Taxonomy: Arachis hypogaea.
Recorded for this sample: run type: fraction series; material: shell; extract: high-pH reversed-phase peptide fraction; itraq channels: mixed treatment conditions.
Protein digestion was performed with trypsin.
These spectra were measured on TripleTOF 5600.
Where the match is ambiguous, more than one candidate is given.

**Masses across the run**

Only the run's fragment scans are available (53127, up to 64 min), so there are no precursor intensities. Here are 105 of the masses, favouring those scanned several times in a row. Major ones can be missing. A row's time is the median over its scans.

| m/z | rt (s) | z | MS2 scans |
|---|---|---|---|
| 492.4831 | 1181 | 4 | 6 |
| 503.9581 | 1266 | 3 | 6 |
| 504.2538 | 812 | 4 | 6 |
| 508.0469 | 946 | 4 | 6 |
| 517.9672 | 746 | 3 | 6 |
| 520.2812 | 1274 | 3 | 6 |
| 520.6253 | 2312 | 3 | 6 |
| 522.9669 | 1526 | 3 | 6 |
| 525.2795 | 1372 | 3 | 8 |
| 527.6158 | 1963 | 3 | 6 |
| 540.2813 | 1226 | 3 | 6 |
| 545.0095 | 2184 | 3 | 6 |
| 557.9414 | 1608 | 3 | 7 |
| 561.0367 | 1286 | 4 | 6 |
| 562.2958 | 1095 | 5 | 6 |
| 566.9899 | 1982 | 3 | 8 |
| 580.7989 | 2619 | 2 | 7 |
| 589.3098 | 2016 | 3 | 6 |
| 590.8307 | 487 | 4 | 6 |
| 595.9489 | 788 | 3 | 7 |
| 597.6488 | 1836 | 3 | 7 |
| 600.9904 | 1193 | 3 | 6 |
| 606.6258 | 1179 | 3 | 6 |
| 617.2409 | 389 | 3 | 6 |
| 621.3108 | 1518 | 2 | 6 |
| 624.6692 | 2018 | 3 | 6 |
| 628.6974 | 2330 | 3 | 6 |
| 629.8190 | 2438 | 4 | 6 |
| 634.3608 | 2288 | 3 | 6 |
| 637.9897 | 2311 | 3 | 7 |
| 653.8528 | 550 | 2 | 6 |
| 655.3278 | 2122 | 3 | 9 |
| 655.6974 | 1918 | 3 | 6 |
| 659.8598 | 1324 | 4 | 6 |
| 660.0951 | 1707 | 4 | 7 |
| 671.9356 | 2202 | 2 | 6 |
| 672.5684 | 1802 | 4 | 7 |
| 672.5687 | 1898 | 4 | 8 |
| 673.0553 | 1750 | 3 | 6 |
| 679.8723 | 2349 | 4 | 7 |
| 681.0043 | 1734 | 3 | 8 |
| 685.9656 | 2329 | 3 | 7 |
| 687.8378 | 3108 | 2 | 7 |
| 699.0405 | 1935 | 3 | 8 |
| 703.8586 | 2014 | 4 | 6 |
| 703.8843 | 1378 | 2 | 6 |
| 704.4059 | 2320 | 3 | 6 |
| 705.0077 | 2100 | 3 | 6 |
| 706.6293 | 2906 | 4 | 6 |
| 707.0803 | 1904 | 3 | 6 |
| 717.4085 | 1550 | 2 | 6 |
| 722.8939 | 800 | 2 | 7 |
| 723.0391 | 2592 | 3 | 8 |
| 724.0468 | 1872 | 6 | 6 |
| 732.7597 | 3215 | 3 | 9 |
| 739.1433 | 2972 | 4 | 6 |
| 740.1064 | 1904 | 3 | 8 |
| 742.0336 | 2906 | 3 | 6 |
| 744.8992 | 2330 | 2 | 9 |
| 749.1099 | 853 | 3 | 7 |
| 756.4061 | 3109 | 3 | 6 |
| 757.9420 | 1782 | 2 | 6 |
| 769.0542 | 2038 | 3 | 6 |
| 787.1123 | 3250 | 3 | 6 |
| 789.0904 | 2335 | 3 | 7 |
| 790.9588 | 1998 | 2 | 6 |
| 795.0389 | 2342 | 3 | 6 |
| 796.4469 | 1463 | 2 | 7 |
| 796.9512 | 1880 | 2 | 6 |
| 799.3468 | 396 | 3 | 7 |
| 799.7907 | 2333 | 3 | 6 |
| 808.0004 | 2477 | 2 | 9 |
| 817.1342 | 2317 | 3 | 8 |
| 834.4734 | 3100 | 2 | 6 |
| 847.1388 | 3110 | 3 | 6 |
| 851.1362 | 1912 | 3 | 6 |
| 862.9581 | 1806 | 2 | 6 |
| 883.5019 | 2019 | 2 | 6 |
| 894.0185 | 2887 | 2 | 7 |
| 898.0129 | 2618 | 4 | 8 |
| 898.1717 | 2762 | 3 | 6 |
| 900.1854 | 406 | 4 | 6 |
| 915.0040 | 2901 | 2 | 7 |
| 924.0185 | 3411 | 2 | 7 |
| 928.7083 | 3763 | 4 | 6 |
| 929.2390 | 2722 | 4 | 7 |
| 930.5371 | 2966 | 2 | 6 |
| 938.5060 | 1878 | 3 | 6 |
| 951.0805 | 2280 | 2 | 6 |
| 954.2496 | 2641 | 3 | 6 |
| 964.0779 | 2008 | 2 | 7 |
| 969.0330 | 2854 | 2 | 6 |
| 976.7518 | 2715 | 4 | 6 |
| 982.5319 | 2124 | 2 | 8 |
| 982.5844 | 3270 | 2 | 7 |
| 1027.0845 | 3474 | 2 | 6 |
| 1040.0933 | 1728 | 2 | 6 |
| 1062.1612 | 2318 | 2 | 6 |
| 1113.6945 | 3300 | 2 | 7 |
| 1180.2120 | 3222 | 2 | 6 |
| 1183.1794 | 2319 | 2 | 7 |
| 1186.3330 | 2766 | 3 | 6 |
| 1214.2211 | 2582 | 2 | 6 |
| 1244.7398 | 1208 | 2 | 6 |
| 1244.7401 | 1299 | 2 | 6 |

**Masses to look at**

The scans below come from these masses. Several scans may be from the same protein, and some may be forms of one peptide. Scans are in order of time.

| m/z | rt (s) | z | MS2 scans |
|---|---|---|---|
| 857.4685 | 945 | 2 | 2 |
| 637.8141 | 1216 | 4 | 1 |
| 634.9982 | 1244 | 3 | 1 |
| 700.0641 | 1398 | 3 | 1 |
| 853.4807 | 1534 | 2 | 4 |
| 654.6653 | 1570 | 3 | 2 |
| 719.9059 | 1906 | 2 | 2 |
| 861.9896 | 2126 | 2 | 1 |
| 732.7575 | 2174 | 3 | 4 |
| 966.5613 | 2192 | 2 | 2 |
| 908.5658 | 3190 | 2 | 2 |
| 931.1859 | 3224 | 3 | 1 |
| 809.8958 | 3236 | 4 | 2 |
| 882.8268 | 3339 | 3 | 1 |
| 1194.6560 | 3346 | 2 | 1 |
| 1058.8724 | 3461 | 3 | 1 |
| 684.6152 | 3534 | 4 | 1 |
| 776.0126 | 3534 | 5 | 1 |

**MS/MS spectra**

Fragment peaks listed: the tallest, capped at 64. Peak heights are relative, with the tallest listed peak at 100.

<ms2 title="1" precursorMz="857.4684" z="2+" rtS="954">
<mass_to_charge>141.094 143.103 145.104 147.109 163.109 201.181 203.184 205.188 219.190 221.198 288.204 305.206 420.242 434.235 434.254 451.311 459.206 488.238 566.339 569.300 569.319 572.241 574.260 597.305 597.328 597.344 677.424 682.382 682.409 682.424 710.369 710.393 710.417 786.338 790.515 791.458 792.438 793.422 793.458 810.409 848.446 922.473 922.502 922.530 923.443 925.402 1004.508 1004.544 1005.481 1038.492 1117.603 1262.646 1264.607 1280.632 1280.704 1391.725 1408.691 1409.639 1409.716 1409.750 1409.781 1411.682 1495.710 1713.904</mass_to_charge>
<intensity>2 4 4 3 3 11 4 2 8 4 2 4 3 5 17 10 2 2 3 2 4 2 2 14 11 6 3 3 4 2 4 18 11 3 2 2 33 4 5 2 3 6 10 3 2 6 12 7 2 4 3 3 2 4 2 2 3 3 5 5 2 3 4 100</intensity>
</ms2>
Interpreted peaks: 451.311: y1 +K(itraq8) | 566.339: y2 +D | 792.438: y4 +PE | 1004.508: y6 +PD | 1117.603: y7 +I | 1280.632: y8 +Y | 434.254: b1 +(itraq8)-E | 597.328: b2 +Y | 710.393: b3 +I | 922.473: b5 +PD | 1262.646: y8-H2O | 569.319: a2 | 682.409: a3 | 848.446: precursor-H2O^2 | 1713.904: precursor
Sequence: (itraq8)-EYIPDPEDK(itraq8)
Probability: 98%
From: Calreticulin (Ahy_A09g044816, A0A445BKU9)

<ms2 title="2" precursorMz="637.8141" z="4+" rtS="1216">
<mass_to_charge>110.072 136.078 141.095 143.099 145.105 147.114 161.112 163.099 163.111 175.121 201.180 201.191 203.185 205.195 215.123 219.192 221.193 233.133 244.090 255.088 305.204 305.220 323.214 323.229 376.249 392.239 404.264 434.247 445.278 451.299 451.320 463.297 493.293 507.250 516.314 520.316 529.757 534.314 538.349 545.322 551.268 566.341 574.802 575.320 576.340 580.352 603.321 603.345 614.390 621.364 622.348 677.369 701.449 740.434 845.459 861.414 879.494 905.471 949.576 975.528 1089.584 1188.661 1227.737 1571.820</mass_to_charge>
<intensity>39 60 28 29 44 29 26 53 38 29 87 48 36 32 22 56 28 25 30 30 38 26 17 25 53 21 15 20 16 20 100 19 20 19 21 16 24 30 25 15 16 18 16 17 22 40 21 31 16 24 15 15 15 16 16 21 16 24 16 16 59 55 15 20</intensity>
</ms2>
Interpreted peaks: nothing assigned
Sequence: no reliable match

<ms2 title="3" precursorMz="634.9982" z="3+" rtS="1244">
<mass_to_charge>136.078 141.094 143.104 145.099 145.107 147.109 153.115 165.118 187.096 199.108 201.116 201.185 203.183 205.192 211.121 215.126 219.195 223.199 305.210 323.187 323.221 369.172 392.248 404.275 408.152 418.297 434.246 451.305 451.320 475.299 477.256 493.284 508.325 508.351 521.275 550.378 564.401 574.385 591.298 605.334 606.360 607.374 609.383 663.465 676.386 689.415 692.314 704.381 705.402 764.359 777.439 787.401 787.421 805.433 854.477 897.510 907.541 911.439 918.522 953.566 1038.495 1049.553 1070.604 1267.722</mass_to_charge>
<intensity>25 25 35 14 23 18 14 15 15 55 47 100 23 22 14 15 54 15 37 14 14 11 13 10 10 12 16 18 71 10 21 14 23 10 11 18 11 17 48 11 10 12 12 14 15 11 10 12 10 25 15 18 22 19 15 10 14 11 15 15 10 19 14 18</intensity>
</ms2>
Interpreted peaks: 451.320: y1 +K(itraq8) | 609.383: y3 +TG | 854.477: y5 +MN | 477.256: b2 +(itraq8)-GD | 591.298: b3 +N | 704.381: b4 +I | 805.433: b5 +T | 918.522: b6 +L | 1049.553: b7 +M | 705.402: y4-H2O | 787.421: b5-H2O | 676.386: a4 | 777.439: a5 | 305.210: intact tag
Sequence: (itraq8)-GDNITLMMNTGK(itraq8)
Probability: 99%
From: Small nuclear ribonucleoprotein E (Ahy_A02g009121, A0A445AV79)

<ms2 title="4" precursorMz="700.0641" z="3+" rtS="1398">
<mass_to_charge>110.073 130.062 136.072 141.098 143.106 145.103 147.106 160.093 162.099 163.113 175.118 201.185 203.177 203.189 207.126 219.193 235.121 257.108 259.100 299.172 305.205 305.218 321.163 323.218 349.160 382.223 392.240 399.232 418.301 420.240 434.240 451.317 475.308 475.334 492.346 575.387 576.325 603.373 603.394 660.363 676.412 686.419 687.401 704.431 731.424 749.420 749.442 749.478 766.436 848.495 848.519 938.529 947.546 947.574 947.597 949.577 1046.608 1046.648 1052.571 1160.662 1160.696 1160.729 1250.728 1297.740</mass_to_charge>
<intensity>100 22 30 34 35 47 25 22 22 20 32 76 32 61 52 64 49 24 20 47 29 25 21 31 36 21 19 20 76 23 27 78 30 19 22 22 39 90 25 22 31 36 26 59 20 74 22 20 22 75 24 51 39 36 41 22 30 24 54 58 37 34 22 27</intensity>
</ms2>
Interpreted peaks: 175.118: y1 +R | 749.420: y6 | 848.495: y7 +V | 947.574: y8 +V | 1046.648: y9 +V | 1160.662: y10 +N | 1297.740: y11 +H | 418.301: b1 +(itraq8)-L | 603.373: b3 +GQ | 704.431: b4 +T | 938.529: b6 +PH | 1052.571: b7 +N | 576.325: b8^2 +V | 1250.728: b9 +V | 434.240: y3-NH3 | 686.419: b4-H2O | 687.401: b4-NH3 | 766.436: b12-NH3^2 | 575.387: a3 | 299.172: int(VAQ) | 349.160: int(PHN) | 110.073: imm H
Sequence: (itraq8)-LGQTPHNVVVAQVLYR
Probability: 99%
From: AIG1-type G domain-containing protein (Ahy_B02g059432, A0A445AGV1)

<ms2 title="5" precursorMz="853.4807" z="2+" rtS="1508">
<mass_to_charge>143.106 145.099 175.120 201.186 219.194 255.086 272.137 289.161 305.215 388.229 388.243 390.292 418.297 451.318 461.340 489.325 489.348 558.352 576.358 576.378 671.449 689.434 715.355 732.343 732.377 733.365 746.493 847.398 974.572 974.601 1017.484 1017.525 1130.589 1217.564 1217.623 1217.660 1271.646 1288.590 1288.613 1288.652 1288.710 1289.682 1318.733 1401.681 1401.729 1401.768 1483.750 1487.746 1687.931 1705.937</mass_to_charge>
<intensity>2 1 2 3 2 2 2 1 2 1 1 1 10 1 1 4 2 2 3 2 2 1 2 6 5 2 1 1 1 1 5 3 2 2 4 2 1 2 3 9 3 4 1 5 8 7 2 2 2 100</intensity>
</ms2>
Interpreted peaks: 175.120: y1 +R | 289.161: y2 +N | 388.229: y3 +V | 732.377: y6 +NTE | 847.398: y7 +D | 1017.484: y9 +GL | 1130.589: y10 +I | 1217.623: y11 +S | 1288.652: y12 +A | 418.297: b1 +(itraq8)-L | 489.325: b2 +A | 576.358: b3 +S | 974.572: b7 | 1318.733: b10 +NTE | 272.137: y2-NH3 | 1271.646: y12-NH3 | 558.352: b3-H2O | 671.449: b4-H2O | 461.340: a2 | 1705.937: precursor | 305.215: intact tag
Sequence: (itraq8)-LASIGLDNTEVNR
Probability: 99%
From: Fructose-bisphosphate aldolase (Ahy_B09g099913, A0A444XV97)

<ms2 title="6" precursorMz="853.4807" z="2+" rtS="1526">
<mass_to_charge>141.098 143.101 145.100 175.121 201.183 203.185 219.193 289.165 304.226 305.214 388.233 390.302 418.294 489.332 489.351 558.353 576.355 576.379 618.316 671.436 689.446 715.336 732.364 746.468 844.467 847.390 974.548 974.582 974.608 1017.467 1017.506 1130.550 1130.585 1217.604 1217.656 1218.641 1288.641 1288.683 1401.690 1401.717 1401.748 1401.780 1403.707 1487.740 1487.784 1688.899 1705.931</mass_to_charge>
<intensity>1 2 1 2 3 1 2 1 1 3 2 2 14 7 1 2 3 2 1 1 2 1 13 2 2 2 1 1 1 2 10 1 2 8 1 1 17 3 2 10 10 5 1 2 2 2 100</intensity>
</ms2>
The same precursor as scan 5 and at about the same time. The peaks in common include scan 5's y2, y3, y6, y7, y9, y10, y11 and y12.
Interpreted peaks: 175.121: y1 +R | 289.165: y2 +N | 388.233: y3 +V | 618.316: y5 +TE | 732.364: y6 +N | 847.390: y7 +D | 1017.506: y9 +GL | 1130.585: y10 +I | 1217.604: y11 +S | 1288.641: y12 +A | 418.294: b1 +(itraq8)-L | 489.332: b2 +A | 576.355: b3 +S | 689.446: b4 +I | 746.468: b5 +G | 974.582: b7 +LD | 715.336: y6-NH3 | 558.353: b3-H2O | 671.436: b4-H2O | 390.302: a1 | 844.467: precursor-H2O^2 | 1705.931: precursor | 305.214: intact tag
Sequence: (itraq8)-LASIGLDNTEVNR
Probability: 99%
From: Fructose-bisphosphate aldolase (Ahy_B09g099913, A0A444XV97)

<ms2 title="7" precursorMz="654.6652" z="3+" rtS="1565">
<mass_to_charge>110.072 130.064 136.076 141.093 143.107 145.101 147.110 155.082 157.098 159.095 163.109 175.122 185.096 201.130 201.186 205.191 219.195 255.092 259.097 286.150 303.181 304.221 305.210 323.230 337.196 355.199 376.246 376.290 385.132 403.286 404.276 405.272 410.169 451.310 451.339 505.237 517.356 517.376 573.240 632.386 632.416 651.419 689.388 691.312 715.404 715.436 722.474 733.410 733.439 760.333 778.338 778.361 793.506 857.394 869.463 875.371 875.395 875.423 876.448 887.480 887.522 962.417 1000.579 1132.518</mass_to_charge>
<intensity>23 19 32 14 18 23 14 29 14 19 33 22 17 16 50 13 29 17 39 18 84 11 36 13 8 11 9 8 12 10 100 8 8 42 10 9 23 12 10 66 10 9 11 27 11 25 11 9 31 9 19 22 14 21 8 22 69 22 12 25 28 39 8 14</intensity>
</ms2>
Interpreted peaks: 303.181: y2 +QR | 505.237: y4 +SD | 691.312: y5 +W | 778.338: y6 +S | 875.395: y7 +P | 962.417: y8 +S | 1132.518: y10 +GL | 404.276: b1 +(itraq8)-V | 517.356: b2 +I | 632.386: b3 +D | 733.439: b4 +T | 887.522: b6 +PG | 1000.579: b7 +L | 286.150: y2-NH3 | 760.333: y6-H2O | 857.394: y7-H2O | 715.436: b4-H2O | 376.290: a1 | 305.210: intact tag
Sequence: (itraq8)-VIDTPGLSPSWSDQR
Probability: 99%
From: AIG1-type G domain-containing protein (Ahy_B02g059432, A0A445AGV1)

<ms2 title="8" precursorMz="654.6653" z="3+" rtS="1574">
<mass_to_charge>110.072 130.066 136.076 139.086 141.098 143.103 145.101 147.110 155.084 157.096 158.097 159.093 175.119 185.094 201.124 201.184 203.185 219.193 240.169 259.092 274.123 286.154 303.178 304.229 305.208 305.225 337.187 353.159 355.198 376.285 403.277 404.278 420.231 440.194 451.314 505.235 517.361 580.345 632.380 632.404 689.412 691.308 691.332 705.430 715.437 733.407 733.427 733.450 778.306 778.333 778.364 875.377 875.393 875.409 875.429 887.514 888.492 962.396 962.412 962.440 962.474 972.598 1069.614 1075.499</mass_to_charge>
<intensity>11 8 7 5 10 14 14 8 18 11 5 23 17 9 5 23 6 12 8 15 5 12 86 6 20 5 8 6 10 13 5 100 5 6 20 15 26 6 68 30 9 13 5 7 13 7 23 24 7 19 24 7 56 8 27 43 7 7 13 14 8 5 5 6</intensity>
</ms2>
The same precursor as scan 7 and at about the same time. The peaks in common include that scan's b2, b4, b6, y2, y4, y5, y6 and y7.
Interpreted peaks: 175.119: y1 +R | 303.178: y2 +Q | 505.235: y4 +SD | 691.308: y5 +W | 778.333: y6 +S | 875.393: y7 +P | 962.440: y8 +S | 1075.499: y9 +L | 404.278: b1 +(itraq8)-V | 517.361: b2 +I | 632.404: b3 +D | 733.450: b4 +T | 887.514: b6 +PG | 286.154: y2-NH3 | 715.437: b4-H2O | 1069.614: b8-H2O | 376.285: a1 | 201.124: int(LS) | 355.198: int(PGLS) | 159.093: imm W
Sequence: (itraq8)-VIDTPGLSPSWSDQR
Probability: 99%
From: AIG1-type G domain-containing protein (Ahy_B02g059432, A0A445AGV1)

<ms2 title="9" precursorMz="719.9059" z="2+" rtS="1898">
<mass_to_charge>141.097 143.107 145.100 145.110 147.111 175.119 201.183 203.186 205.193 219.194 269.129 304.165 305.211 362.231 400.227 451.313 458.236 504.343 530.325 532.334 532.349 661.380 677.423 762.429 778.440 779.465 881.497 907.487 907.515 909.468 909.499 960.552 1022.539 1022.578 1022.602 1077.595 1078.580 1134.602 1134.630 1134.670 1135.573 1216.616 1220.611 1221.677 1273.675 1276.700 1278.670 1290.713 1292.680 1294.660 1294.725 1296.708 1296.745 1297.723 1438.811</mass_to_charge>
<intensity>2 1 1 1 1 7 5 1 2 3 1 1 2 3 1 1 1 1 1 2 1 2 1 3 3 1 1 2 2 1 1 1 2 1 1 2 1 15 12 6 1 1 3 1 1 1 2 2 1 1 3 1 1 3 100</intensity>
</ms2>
Interpreted peaks: 175.119: y1 +R | 304.165: y2 +E | 530.325: y4 +LI | 778.440: y6 +TF | 907.487: y7 +E | 1077.595: y9 +GI | 362.231: b1 +(itraq8)-G | 532.334: b3 +GI | 661.380: b4 +E | 762.429: b5 +T | 909.499: b6 +F | 1022.578: b7 +L | 400.227: y3-NH3 | 504.343: a3 | 881.497: a6 | 1438.811: precursor | 305.211: intact tag
Sequence: (itraq8)-GGIETFLIER
Probability: 90%
From: Geranylgeranyl diphosphate reductase, chloroplastic (Ahy_A01g000099, A0A445EJB4)

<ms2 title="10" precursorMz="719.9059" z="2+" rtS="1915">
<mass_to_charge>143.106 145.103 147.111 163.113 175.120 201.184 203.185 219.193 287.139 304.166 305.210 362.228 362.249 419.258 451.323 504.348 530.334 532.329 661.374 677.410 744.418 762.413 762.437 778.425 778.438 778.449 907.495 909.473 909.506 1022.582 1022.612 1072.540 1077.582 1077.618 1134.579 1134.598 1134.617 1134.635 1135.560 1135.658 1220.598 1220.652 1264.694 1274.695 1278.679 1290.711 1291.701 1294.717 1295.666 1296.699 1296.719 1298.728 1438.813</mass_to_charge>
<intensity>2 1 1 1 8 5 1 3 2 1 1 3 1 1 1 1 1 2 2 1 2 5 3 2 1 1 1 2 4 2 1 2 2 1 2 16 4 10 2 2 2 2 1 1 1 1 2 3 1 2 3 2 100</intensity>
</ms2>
The same precursor as scan 9 and at about the same time. The peaks in common include that scan's b6, b7, y1, y2, y4, y6, y7 and y9.
Interpreted peaks: 175.120: y1 +R | 304.166: y2 +E | 530.334: y4 +LI | 677.410: y5 +F | 778.449: y6 +T | 907.495: y7 +E | 1077.582: y9 +GI | 362.228: b1 +(itraq8)-G | 419.258: b2 +G | 661.374: b4 +IE | 762.437: b5 +T | 909.506: b6 +F | 1022.582: b7 +L | 1135.658: b8 +I | 1264.694: b9 +E | 287.139: y2-NH3 | 744.418: b5-H2O | 504.348: a3
Sequence: (itraq8)-GGIETFLIER
Probability: 99%
From: Geranylgeranyl diphosphate reductase, chloroplastic (Ahy_A01g000099, A0A445EJB4)

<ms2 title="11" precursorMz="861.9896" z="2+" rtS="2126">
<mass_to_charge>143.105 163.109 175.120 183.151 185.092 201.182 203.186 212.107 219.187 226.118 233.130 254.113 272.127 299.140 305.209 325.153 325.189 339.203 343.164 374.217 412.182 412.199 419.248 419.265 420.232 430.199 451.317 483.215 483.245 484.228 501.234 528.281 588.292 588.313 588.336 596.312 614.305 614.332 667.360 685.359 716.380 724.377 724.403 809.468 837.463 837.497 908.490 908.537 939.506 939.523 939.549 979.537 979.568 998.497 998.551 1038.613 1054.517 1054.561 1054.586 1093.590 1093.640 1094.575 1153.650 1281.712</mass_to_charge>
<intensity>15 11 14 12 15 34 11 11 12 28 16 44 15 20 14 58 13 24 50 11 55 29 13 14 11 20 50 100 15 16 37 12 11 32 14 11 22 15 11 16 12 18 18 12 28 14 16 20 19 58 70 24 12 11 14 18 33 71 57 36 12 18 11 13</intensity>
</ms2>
Interpreted peaks: 451.317: y1 +K(itraq8) | 939.549: y5 | 1038.613: y6 +V | 185.092: b2 +(ac)-AA | 272.127: b3 +S | 343.164: b4 +A | 430.199: b5 +S | 501.234: b6 +A | 614.305: b7 +I | 685.359: b8 +A | 254.113: b3-H2O | 325.153: b4-H2O | 412.182: b5-H2O | 483.215: b6-H2O | 596.312: b7-H2O
Sequence: (ac)-AASASAIAVPYLDK(itraq8)
Probability: 99%
From: phosphoglucomutase (alpha-D-glucose-1,6-bisphosphate-dependent) (DS421_19g665750, A0A6B9VCP0)

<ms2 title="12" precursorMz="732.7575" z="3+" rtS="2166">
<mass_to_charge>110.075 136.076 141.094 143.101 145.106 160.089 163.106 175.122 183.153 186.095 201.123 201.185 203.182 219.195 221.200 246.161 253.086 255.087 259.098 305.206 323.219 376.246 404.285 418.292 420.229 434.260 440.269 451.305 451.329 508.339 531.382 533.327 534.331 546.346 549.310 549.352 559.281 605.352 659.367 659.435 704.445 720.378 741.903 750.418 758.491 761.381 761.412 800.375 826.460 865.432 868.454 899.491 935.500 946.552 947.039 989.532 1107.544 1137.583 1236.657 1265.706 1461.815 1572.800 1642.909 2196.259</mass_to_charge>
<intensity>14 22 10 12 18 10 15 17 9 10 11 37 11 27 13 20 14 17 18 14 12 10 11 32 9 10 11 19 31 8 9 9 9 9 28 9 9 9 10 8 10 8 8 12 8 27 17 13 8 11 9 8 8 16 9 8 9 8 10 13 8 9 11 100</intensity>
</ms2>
Interpreted peaks: 175.122: y1 +R | 549.310: y4 +FLN | 761.381: y6 +PD | 418.292: b1 +(itraq8)-L | 546.346: b2 +Q | 659.435: b3 +L | 758.491: b4 +V | 2196.259: precursor
Sequence: (itraq8)-LQLVNMK(itraq8)PDFLNR
Probability: 90%
From: ABC transporter domain-containing protein (Ahy_B03g064546, A0A444ZZT3)

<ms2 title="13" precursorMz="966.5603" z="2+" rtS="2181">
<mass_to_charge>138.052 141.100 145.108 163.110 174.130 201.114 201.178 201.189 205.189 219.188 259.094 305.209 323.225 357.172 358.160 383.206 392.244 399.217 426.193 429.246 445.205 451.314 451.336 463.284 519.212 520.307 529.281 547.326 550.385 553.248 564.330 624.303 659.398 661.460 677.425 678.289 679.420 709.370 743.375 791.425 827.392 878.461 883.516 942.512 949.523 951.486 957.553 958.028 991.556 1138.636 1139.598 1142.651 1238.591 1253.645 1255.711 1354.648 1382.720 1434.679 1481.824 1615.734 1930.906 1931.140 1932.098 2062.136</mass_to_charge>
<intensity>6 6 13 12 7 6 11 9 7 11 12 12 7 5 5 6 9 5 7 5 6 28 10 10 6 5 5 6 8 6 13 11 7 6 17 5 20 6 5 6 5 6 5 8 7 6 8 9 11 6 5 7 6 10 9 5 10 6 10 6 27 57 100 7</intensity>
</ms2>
Interpreted peaks: 451.314: y1 +K(itraq8) | 550.385: y2 +V | 679.420: y3 +E | 392.244: b1 +(itraq8)-S | 463.284: b2 +A | 564.330: b3 +T | 677.425: b4 +I | 991.556: b7 +NSI | 1138.636: b8 +F | 1253.645: b9 +D | 1382.720: b10 +E | 659.398: b4-H2O | 957.553: precursor-H2O^2 | 958.028: precursor-NH3^2
Sequence: (itraq8)-SATINSIFDEVK(itraq8)
Probability: 99%
From: AIG1-type G domain-containing protein (Ahy_B02g059432, A0A445AGV1)

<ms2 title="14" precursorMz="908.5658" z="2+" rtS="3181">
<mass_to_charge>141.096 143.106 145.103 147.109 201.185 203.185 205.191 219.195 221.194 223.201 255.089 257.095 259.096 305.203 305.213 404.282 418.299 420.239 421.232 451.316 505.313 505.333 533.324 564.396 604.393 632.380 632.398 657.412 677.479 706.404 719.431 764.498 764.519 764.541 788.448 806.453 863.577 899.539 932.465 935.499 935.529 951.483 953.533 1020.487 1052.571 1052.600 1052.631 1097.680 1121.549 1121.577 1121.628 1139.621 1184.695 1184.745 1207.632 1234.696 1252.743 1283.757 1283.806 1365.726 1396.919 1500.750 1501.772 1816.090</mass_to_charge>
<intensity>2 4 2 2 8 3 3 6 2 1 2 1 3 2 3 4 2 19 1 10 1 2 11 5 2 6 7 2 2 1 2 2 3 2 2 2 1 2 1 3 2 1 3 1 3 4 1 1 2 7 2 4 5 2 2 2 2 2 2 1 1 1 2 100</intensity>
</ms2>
Interpreted peaks: 451.316: y1 +K(itraq8) | 564.396: y2 +L | 677.479: y3 +I | 764.519: y4 +S | 863.577: y5 +V | 1097.680: y7 +SF | 1283.806: y9 +VS | 420.239: b1 +(itraq8)-D | 533.324: b2 +L | 632.398: b3 +V | 719.431: b4 +S | 806.453: b5 +S | 953.533: b6 +F | 1052.600: b7 +V | 1139.621: b8 +S | 788.448: b5-H2O | 935.499: b6-H2O | 1121.628: b8-H2O | 1234.696: b9-H2O | 505.333: a2 | 604.393: a3 | 899.539: precursor-H2O^2 | 1816.090: precursor | 305.213: intact tag
Sequence: (itraq8)-DLVSSFVSILK(itraq8)
Probability: 99%
From: AP-4 complex subunit epsilon (Ahy_Scaffold1g107287, A0A444WV44)

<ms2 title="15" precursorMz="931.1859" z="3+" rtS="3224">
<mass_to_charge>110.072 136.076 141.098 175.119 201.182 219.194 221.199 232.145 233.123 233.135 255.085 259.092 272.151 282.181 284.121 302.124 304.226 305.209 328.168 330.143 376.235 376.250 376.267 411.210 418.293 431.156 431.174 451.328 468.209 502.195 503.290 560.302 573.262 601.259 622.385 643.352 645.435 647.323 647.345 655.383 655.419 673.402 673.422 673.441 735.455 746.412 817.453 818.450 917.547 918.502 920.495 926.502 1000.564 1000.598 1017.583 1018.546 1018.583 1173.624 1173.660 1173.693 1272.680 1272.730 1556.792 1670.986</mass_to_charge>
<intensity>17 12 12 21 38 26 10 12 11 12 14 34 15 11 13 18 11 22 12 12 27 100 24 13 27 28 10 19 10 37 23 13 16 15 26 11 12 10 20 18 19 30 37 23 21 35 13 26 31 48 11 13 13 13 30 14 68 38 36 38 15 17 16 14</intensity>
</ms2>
Interpreted peaks: 175.119: y1 +R | 503.290: y5 | 647.345: y7 +GS | 746.412: y8 +V | 817.453: y9 +A | 918.502: y10 +T | 1017.583: y11 +V | 1173.660: y13 +GV | 1272.730: y14 +V | 376.250: b1 +(itraq8)-A | 673.422: b4 +PSL | 917.547: b6 +PF | 1018.583: b7 +T | 655.419: b4-H2O | 1000.564: b7-H2O | 431.156: int(PGM(ox)E) | 502.195: int(PGM(ox)EA)
Sequence: (itraq8)-APSLPFTPGM(ox)EAVGVVTAVGSGLTGR
Probability: 98%
From: Probable quinone oxidoreductase (Ahy_B08g089706, A0A444XYM4)

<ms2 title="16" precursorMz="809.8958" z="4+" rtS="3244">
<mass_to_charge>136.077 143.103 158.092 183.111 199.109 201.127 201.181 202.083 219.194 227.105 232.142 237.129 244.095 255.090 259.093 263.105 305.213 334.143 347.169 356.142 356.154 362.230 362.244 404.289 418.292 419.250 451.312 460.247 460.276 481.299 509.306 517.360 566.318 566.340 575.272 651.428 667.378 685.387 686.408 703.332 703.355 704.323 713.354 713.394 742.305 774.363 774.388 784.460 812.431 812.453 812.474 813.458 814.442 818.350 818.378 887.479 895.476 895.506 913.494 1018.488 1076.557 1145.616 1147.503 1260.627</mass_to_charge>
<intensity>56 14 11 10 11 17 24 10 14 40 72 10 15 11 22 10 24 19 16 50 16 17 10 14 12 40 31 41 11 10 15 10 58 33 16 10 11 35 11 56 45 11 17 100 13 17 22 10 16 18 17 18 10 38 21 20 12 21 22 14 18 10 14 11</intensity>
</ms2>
Interpreted peaks: 232.142: y2 +GR | 237.129: y5^2 +GPS | 818.378: y9 | 1018.488: y11 +SL | 575.272: y12^2 +M | 362.230: b1 +(itraq8)-G | 419.250: b2 +G | 566.318: b3 +F | 566.340: b9^2 | 158.092: y1-NH3 | 913.494: b16-NH3^2 | 305.213: intact tag
Sequence: (itraq8)-GGFAPGIARPTTPMPSSSAMSLGNSSGPSGR
Probability: 35%
Runners-up: (itraq8)-GGFAPGIARPTTPMPSSSAMSIGNSSGPSGR (35%); (itraq8)-GFGFVTYSSPEEVNSAIESLDGADLNGR with an M+1 precursor (15%); other (15%)
From: CCHC-type domain-containing protein (Ahy_A03g016428, A0A445E3F0), if the peptide is right

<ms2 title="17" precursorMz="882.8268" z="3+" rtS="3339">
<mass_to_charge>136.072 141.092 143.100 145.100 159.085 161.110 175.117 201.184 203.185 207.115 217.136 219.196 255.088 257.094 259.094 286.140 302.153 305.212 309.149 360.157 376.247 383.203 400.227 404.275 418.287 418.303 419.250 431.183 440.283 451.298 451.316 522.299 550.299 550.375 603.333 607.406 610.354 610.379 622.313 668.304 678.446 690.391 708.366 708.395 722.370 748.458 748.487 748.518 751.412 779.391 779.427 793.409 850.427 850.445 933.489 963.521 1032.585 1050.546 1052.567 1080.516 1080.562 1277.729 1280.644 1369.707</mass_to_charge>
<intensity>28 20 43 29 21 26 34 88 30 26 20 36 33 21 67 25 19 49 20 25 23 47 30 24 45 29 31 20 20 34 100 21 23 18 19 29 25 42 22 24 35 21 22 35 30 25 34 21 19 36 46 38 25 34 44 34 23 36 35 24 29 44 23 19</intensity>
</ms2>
Interpreted peaks: 451.316: y1 +K(itraq8) | 607.406: y3 +GV | 678.446: y4 +A | 419.250: b1 +(itraq8)-N | 550.299: b2 +M | 722.370: b4 +AT | 793.409: b5 +A | 850.445: b6 +G | 963.521: b7 +L | 1050.546: b8 +S | 748.458: y5-NH3 | 603.333: b3-H2O | 1280.644: b10-H2O | 522.299: a2 | 286.140: int(LGD) | 305.212: intact tag
Sequence: (itraq8)-NMATAGLSFTLLGDALSAGVK(itraq8) with an M+1 precursor
Probability: 99%
From: AIG1-type G domain-containing protein (Ahy_B02g059432, A0A445AGV1)

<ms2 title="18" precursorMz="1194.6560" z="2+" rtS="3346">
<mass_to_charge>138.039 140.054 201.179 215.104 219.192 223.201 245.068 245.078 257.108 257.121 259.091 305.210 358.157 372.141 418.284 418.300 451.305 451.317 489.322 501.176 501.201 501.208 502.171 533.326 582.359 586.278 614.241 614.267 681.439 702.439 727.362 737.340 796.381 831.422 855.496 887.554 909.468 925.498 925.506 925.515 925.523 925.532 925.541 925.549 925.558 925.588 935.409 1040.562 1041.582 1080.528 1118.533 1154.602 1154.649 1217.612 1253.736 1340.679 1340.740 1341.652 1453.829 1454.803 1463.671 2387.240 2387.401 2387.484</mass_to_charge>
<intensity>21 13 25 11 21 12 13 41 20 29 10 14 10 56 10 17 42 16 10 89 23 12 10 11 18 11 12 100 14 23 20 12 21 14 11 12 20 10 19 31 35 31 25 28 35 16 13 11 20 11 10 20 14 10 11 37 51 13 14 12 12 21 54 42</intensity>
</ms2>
Interpreted peaks: nothing assigned
Sequence: unassigned

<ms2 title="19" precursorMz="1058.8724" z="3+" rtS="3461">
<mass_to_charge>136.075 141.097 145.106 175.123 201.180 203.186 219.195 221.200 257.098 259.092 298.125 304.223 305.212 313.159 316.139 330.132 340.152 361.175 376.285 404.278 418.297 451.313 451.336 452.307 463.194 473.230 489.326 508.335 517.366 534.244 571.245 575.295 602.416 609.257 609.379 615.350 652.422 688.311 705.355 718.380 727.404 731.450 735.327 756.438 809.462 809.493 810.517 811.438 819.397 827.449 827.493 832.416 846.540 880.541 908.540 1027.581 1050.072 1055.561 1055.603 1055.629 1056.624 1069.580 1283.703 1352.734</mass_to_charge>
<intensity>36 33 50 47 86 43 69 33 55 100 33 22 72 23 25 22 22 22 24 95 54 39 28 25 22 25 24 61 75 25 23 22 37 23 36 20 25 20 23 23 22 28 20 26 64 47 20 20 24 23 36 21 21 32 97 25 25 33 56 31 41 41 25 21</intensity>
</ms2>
Interpreted peaks: 451.313: y1 +K(itraq8) | 508.335: y2 +G | 609.379: y3 +T | 756.438: y4 +F | 827.493: y5 +A | 1069.580: y8 +GGQ | 404.278: b1 +(itraq8)-V | 517.366: b2 +L | 809.462: b4 +YE | 908.540: b5 +V | 1055.603: b6 +F | 1283.703: b8 +PM | 809.493: y5-H2O | 1352.734: b9-H2O | 376.285: a1 | 652.422: a3 | 880.541: a5 | 136.075: imm Y | 305.212: intact tag
Sequence: (itraq8)-VLYEVFPMSFLM(ox)EQAGGQAFTGK(itraq8)
Probability: 90%
Runners-up: (itraq8)-VLYEVFPM(ox)SFLMEQAGGQAFTGK(itraq8) (10%)
The site of the modification is ambiguous.
From: Fructose-1,6-bisphosphatase, cytosolic (Ahy_A05g021850, A0A444YX51)

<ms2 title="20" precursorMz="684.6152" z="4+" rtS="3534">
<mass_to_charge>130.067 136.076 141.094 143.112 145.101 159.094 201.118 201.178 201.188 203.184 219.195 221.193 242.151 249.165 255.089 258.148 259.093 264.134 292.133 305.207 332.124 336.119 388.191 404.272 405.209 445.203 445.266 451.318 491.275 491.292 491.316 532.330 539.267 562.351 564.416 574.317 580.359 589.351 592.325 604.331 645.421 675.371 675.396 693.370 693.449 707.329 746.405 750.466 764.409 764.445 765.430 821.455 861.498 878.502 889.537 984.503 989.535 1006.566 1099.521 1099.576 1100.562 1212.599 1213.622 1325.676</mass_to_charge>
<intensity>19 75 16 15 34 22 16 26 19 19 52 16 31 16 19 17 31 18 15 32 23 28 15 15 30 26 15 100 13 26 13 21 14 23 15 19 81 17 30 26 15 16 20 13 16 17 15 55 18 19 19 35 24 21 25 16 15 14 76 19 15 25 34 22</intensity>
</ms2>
Interpreted peaks: 451.318: y1 +K(itraq8) | 580.359: y2 +E | 693.449: y3 +I | 750.466: y4 +G | 1006.566: y6 +QQ | 491.292: b1 +(itraq8)-W | 764.409: b4 +TTA | 821.455: b5 +G | 984.503: b6 +Y | 1099.521: b7 +D | 1212.599: b8 +L | 562.351: y2-H2O | 861.498: y5-NH3 | 675.371: b3-H2O | 746.405: b4-H2O | 336.119: int(GYD) | 405.209: int(IQY) | 136.076: imm Y | 159.094: imm W
Sequence: (itraq8)-WTTAGYDLIQYLQQGIEK(itraq8)
Probability: 99%
From: 1-phosphatidylinositol 4-kinase (Ahy_A08g038202, A0A445BT37)

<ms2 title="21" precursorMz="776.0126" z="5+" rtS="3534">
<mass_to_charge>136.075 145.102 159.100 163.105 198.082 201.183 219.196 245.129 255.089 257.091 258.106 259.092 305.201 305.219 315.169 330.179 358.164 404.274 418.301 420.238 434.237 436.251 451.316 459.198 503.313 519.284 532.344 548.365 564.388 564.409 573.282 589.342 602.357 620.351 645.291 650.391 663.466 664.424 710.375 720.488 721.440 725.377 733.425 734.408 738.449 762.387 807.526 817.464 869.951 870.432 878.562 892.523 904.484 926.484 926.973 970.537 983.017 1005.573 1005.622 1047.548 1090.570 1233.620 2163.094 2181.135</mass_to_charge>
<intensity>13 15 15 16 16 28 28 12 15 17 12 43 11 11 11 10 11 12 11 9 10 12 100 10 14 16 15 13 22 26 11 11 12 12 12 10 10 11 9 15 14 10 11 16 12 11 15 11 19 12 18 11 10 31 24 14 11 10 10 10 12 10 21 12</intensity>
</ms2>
Interpreted peaks: 451.316: y1 +K(itraq8) | 564.409: y2 +L | 663.466: y3 +V | 720.488: y4 +G | 807.526: y5 +S | 878.562: y6 +A | 733.425: b4 | 869.951: b12^2 | 926.484: b13^2 +L | 983.017: b14^2 +L | 1047.548: b15^2 +E | 2181.135: b16 +S | 2163.094: b16-H2O | 258.106: int(AGE) | 315.169: int(NVT) | 358.164: int(DEL) | 136.075: imm Y
Sequence: (itraq8)-PSLMQYNVTRDELLESAGEVFTNVASGVLK(itraq8)
Probability: 90%
From: Probable quinone oxidoreductase (Ahy_B08g089706, A0A444XYM4)

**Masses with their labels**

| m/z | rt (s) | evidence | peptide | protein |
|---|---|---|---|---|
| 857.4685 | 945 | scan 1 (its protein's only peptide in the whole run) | (itraq8)-EYIPDPEDK(itraq8) | Calreticulin (A0A445BKU9) (rests on one peptide) |
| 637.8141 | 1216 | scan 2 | unknown | - |
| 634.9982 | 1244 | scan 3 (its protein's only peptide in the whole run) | (itraq8)-GDNITLMMNTGK(itraq8) | Small nuclear ribonucleoprotein E (A0A445AV79) (rests on one peptide) |
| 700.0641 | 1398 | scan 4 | (itraq8)-LGQTPHNVVVAQVLYR | AIG1-type G domain-containing protein (A0A445AGV1) |
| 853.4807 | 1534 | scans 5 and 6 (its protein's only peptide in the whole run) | (itraq8)-LASIGLDNTEVNR | Fructose-bisphosphate aldolase (A0A444XV97) (rests on one peptide) |
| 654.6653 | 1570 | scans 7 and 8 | (itraq8)-VIDTPGLSPSWSDQR | AIG1-type G domain-containing protein (A0A445AGV1) |
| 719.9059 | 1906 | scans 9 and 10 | (itraq8)-GGIETFLIER | Geranylgeranyl diphosphate reductase, chloroplastic (A0A445EJB4) |
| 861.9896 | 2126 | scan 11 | (ac)-AASASAIAVPYLDK(itraq8) | phosphoglucomutase (alpha-D-glucose-1,6-bisphosphate-dependent) (A0A6B9VCP0) |
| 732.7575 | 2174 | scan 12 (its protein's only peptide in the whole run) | (itraq8)-LQLVNMK(itraq8)PDFLNR | ABC transporter domain-containing protein (A0A444ZZT3) (rests on one peptide) |
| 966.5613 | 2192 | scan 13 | (itraq8)-SATINSIFDEVK(itraq8) | AIG1-type G domain-containing protein (A0A445AGV1) |
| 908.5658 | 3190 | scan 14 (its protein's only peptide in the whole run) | (itraq8)-DLVSSFVSILK(itraq8) | AP-4 complex subunit epsilon (A0A444WV44) (rests on one peptide) |
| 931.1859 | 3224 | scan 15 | (itraq8)-APSLPFTPGM(ox)EAVGVVTAVGSGLTGR | Probable quinone oxidoreductase (A0A444XYM4) |
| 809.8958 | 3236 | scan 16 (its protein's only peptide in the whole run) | (itraq8)-GGFAPGIARPTTPMPSSSAMSLGNSSGPSGR (only a guess) | CCHC-type domain-containing protein (A0A445E3F0), if the peptide is right (rests on one peptide) |
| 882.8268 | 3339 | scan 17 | (itraq8)-NMATAGLSFTLLGDALSAGVK(itraq8) with an M+1 precursor | AIG1-type G domain-containing protein (A0A445AGV1) |
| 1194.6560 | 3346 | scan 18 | unknown | - |
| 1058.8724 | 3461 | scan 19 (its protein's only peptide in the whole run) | (itraq8)-VLYEVFPMSFLM(ox)EQAGGQAFTGK(itraq8) (site uncertain) | Fructose-1,6-bisphosphatase, cytosolic (A0A444YX51) (rests on one peptide) |
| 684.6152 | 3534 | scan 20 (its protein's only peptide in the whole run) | (itraq8)-WTTAGYDLIQYLQQGIEK(itraq8) | 1-phosphatidylinositol 4-kinase (A0A445BT37) (rests on one peptide) |
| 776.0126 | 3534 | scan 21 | (itraq8)-PSLMQYNVTRDELLESAGEVFTNVASGVLK(itraq8) | Probable quinone oxidoreductase (A0A444XYM4) |

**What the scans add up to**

- Scans 4, 7, 8, 13 and 17: 4 peptides of AIG1-type G domain-containing protein (Ahy_B02g059432, A0A445AGV1). These scans cover residues 504-519, 574-585, 612-626 and 1044-1064 of its 1192 residues.
- Scans 15 and 21: 2 peptides of Probable quinone oxidoreductase (Ahy_B08g089706, A0A444XYM4). These scans cover residues 105-130 and 314-343 of its 370 residues.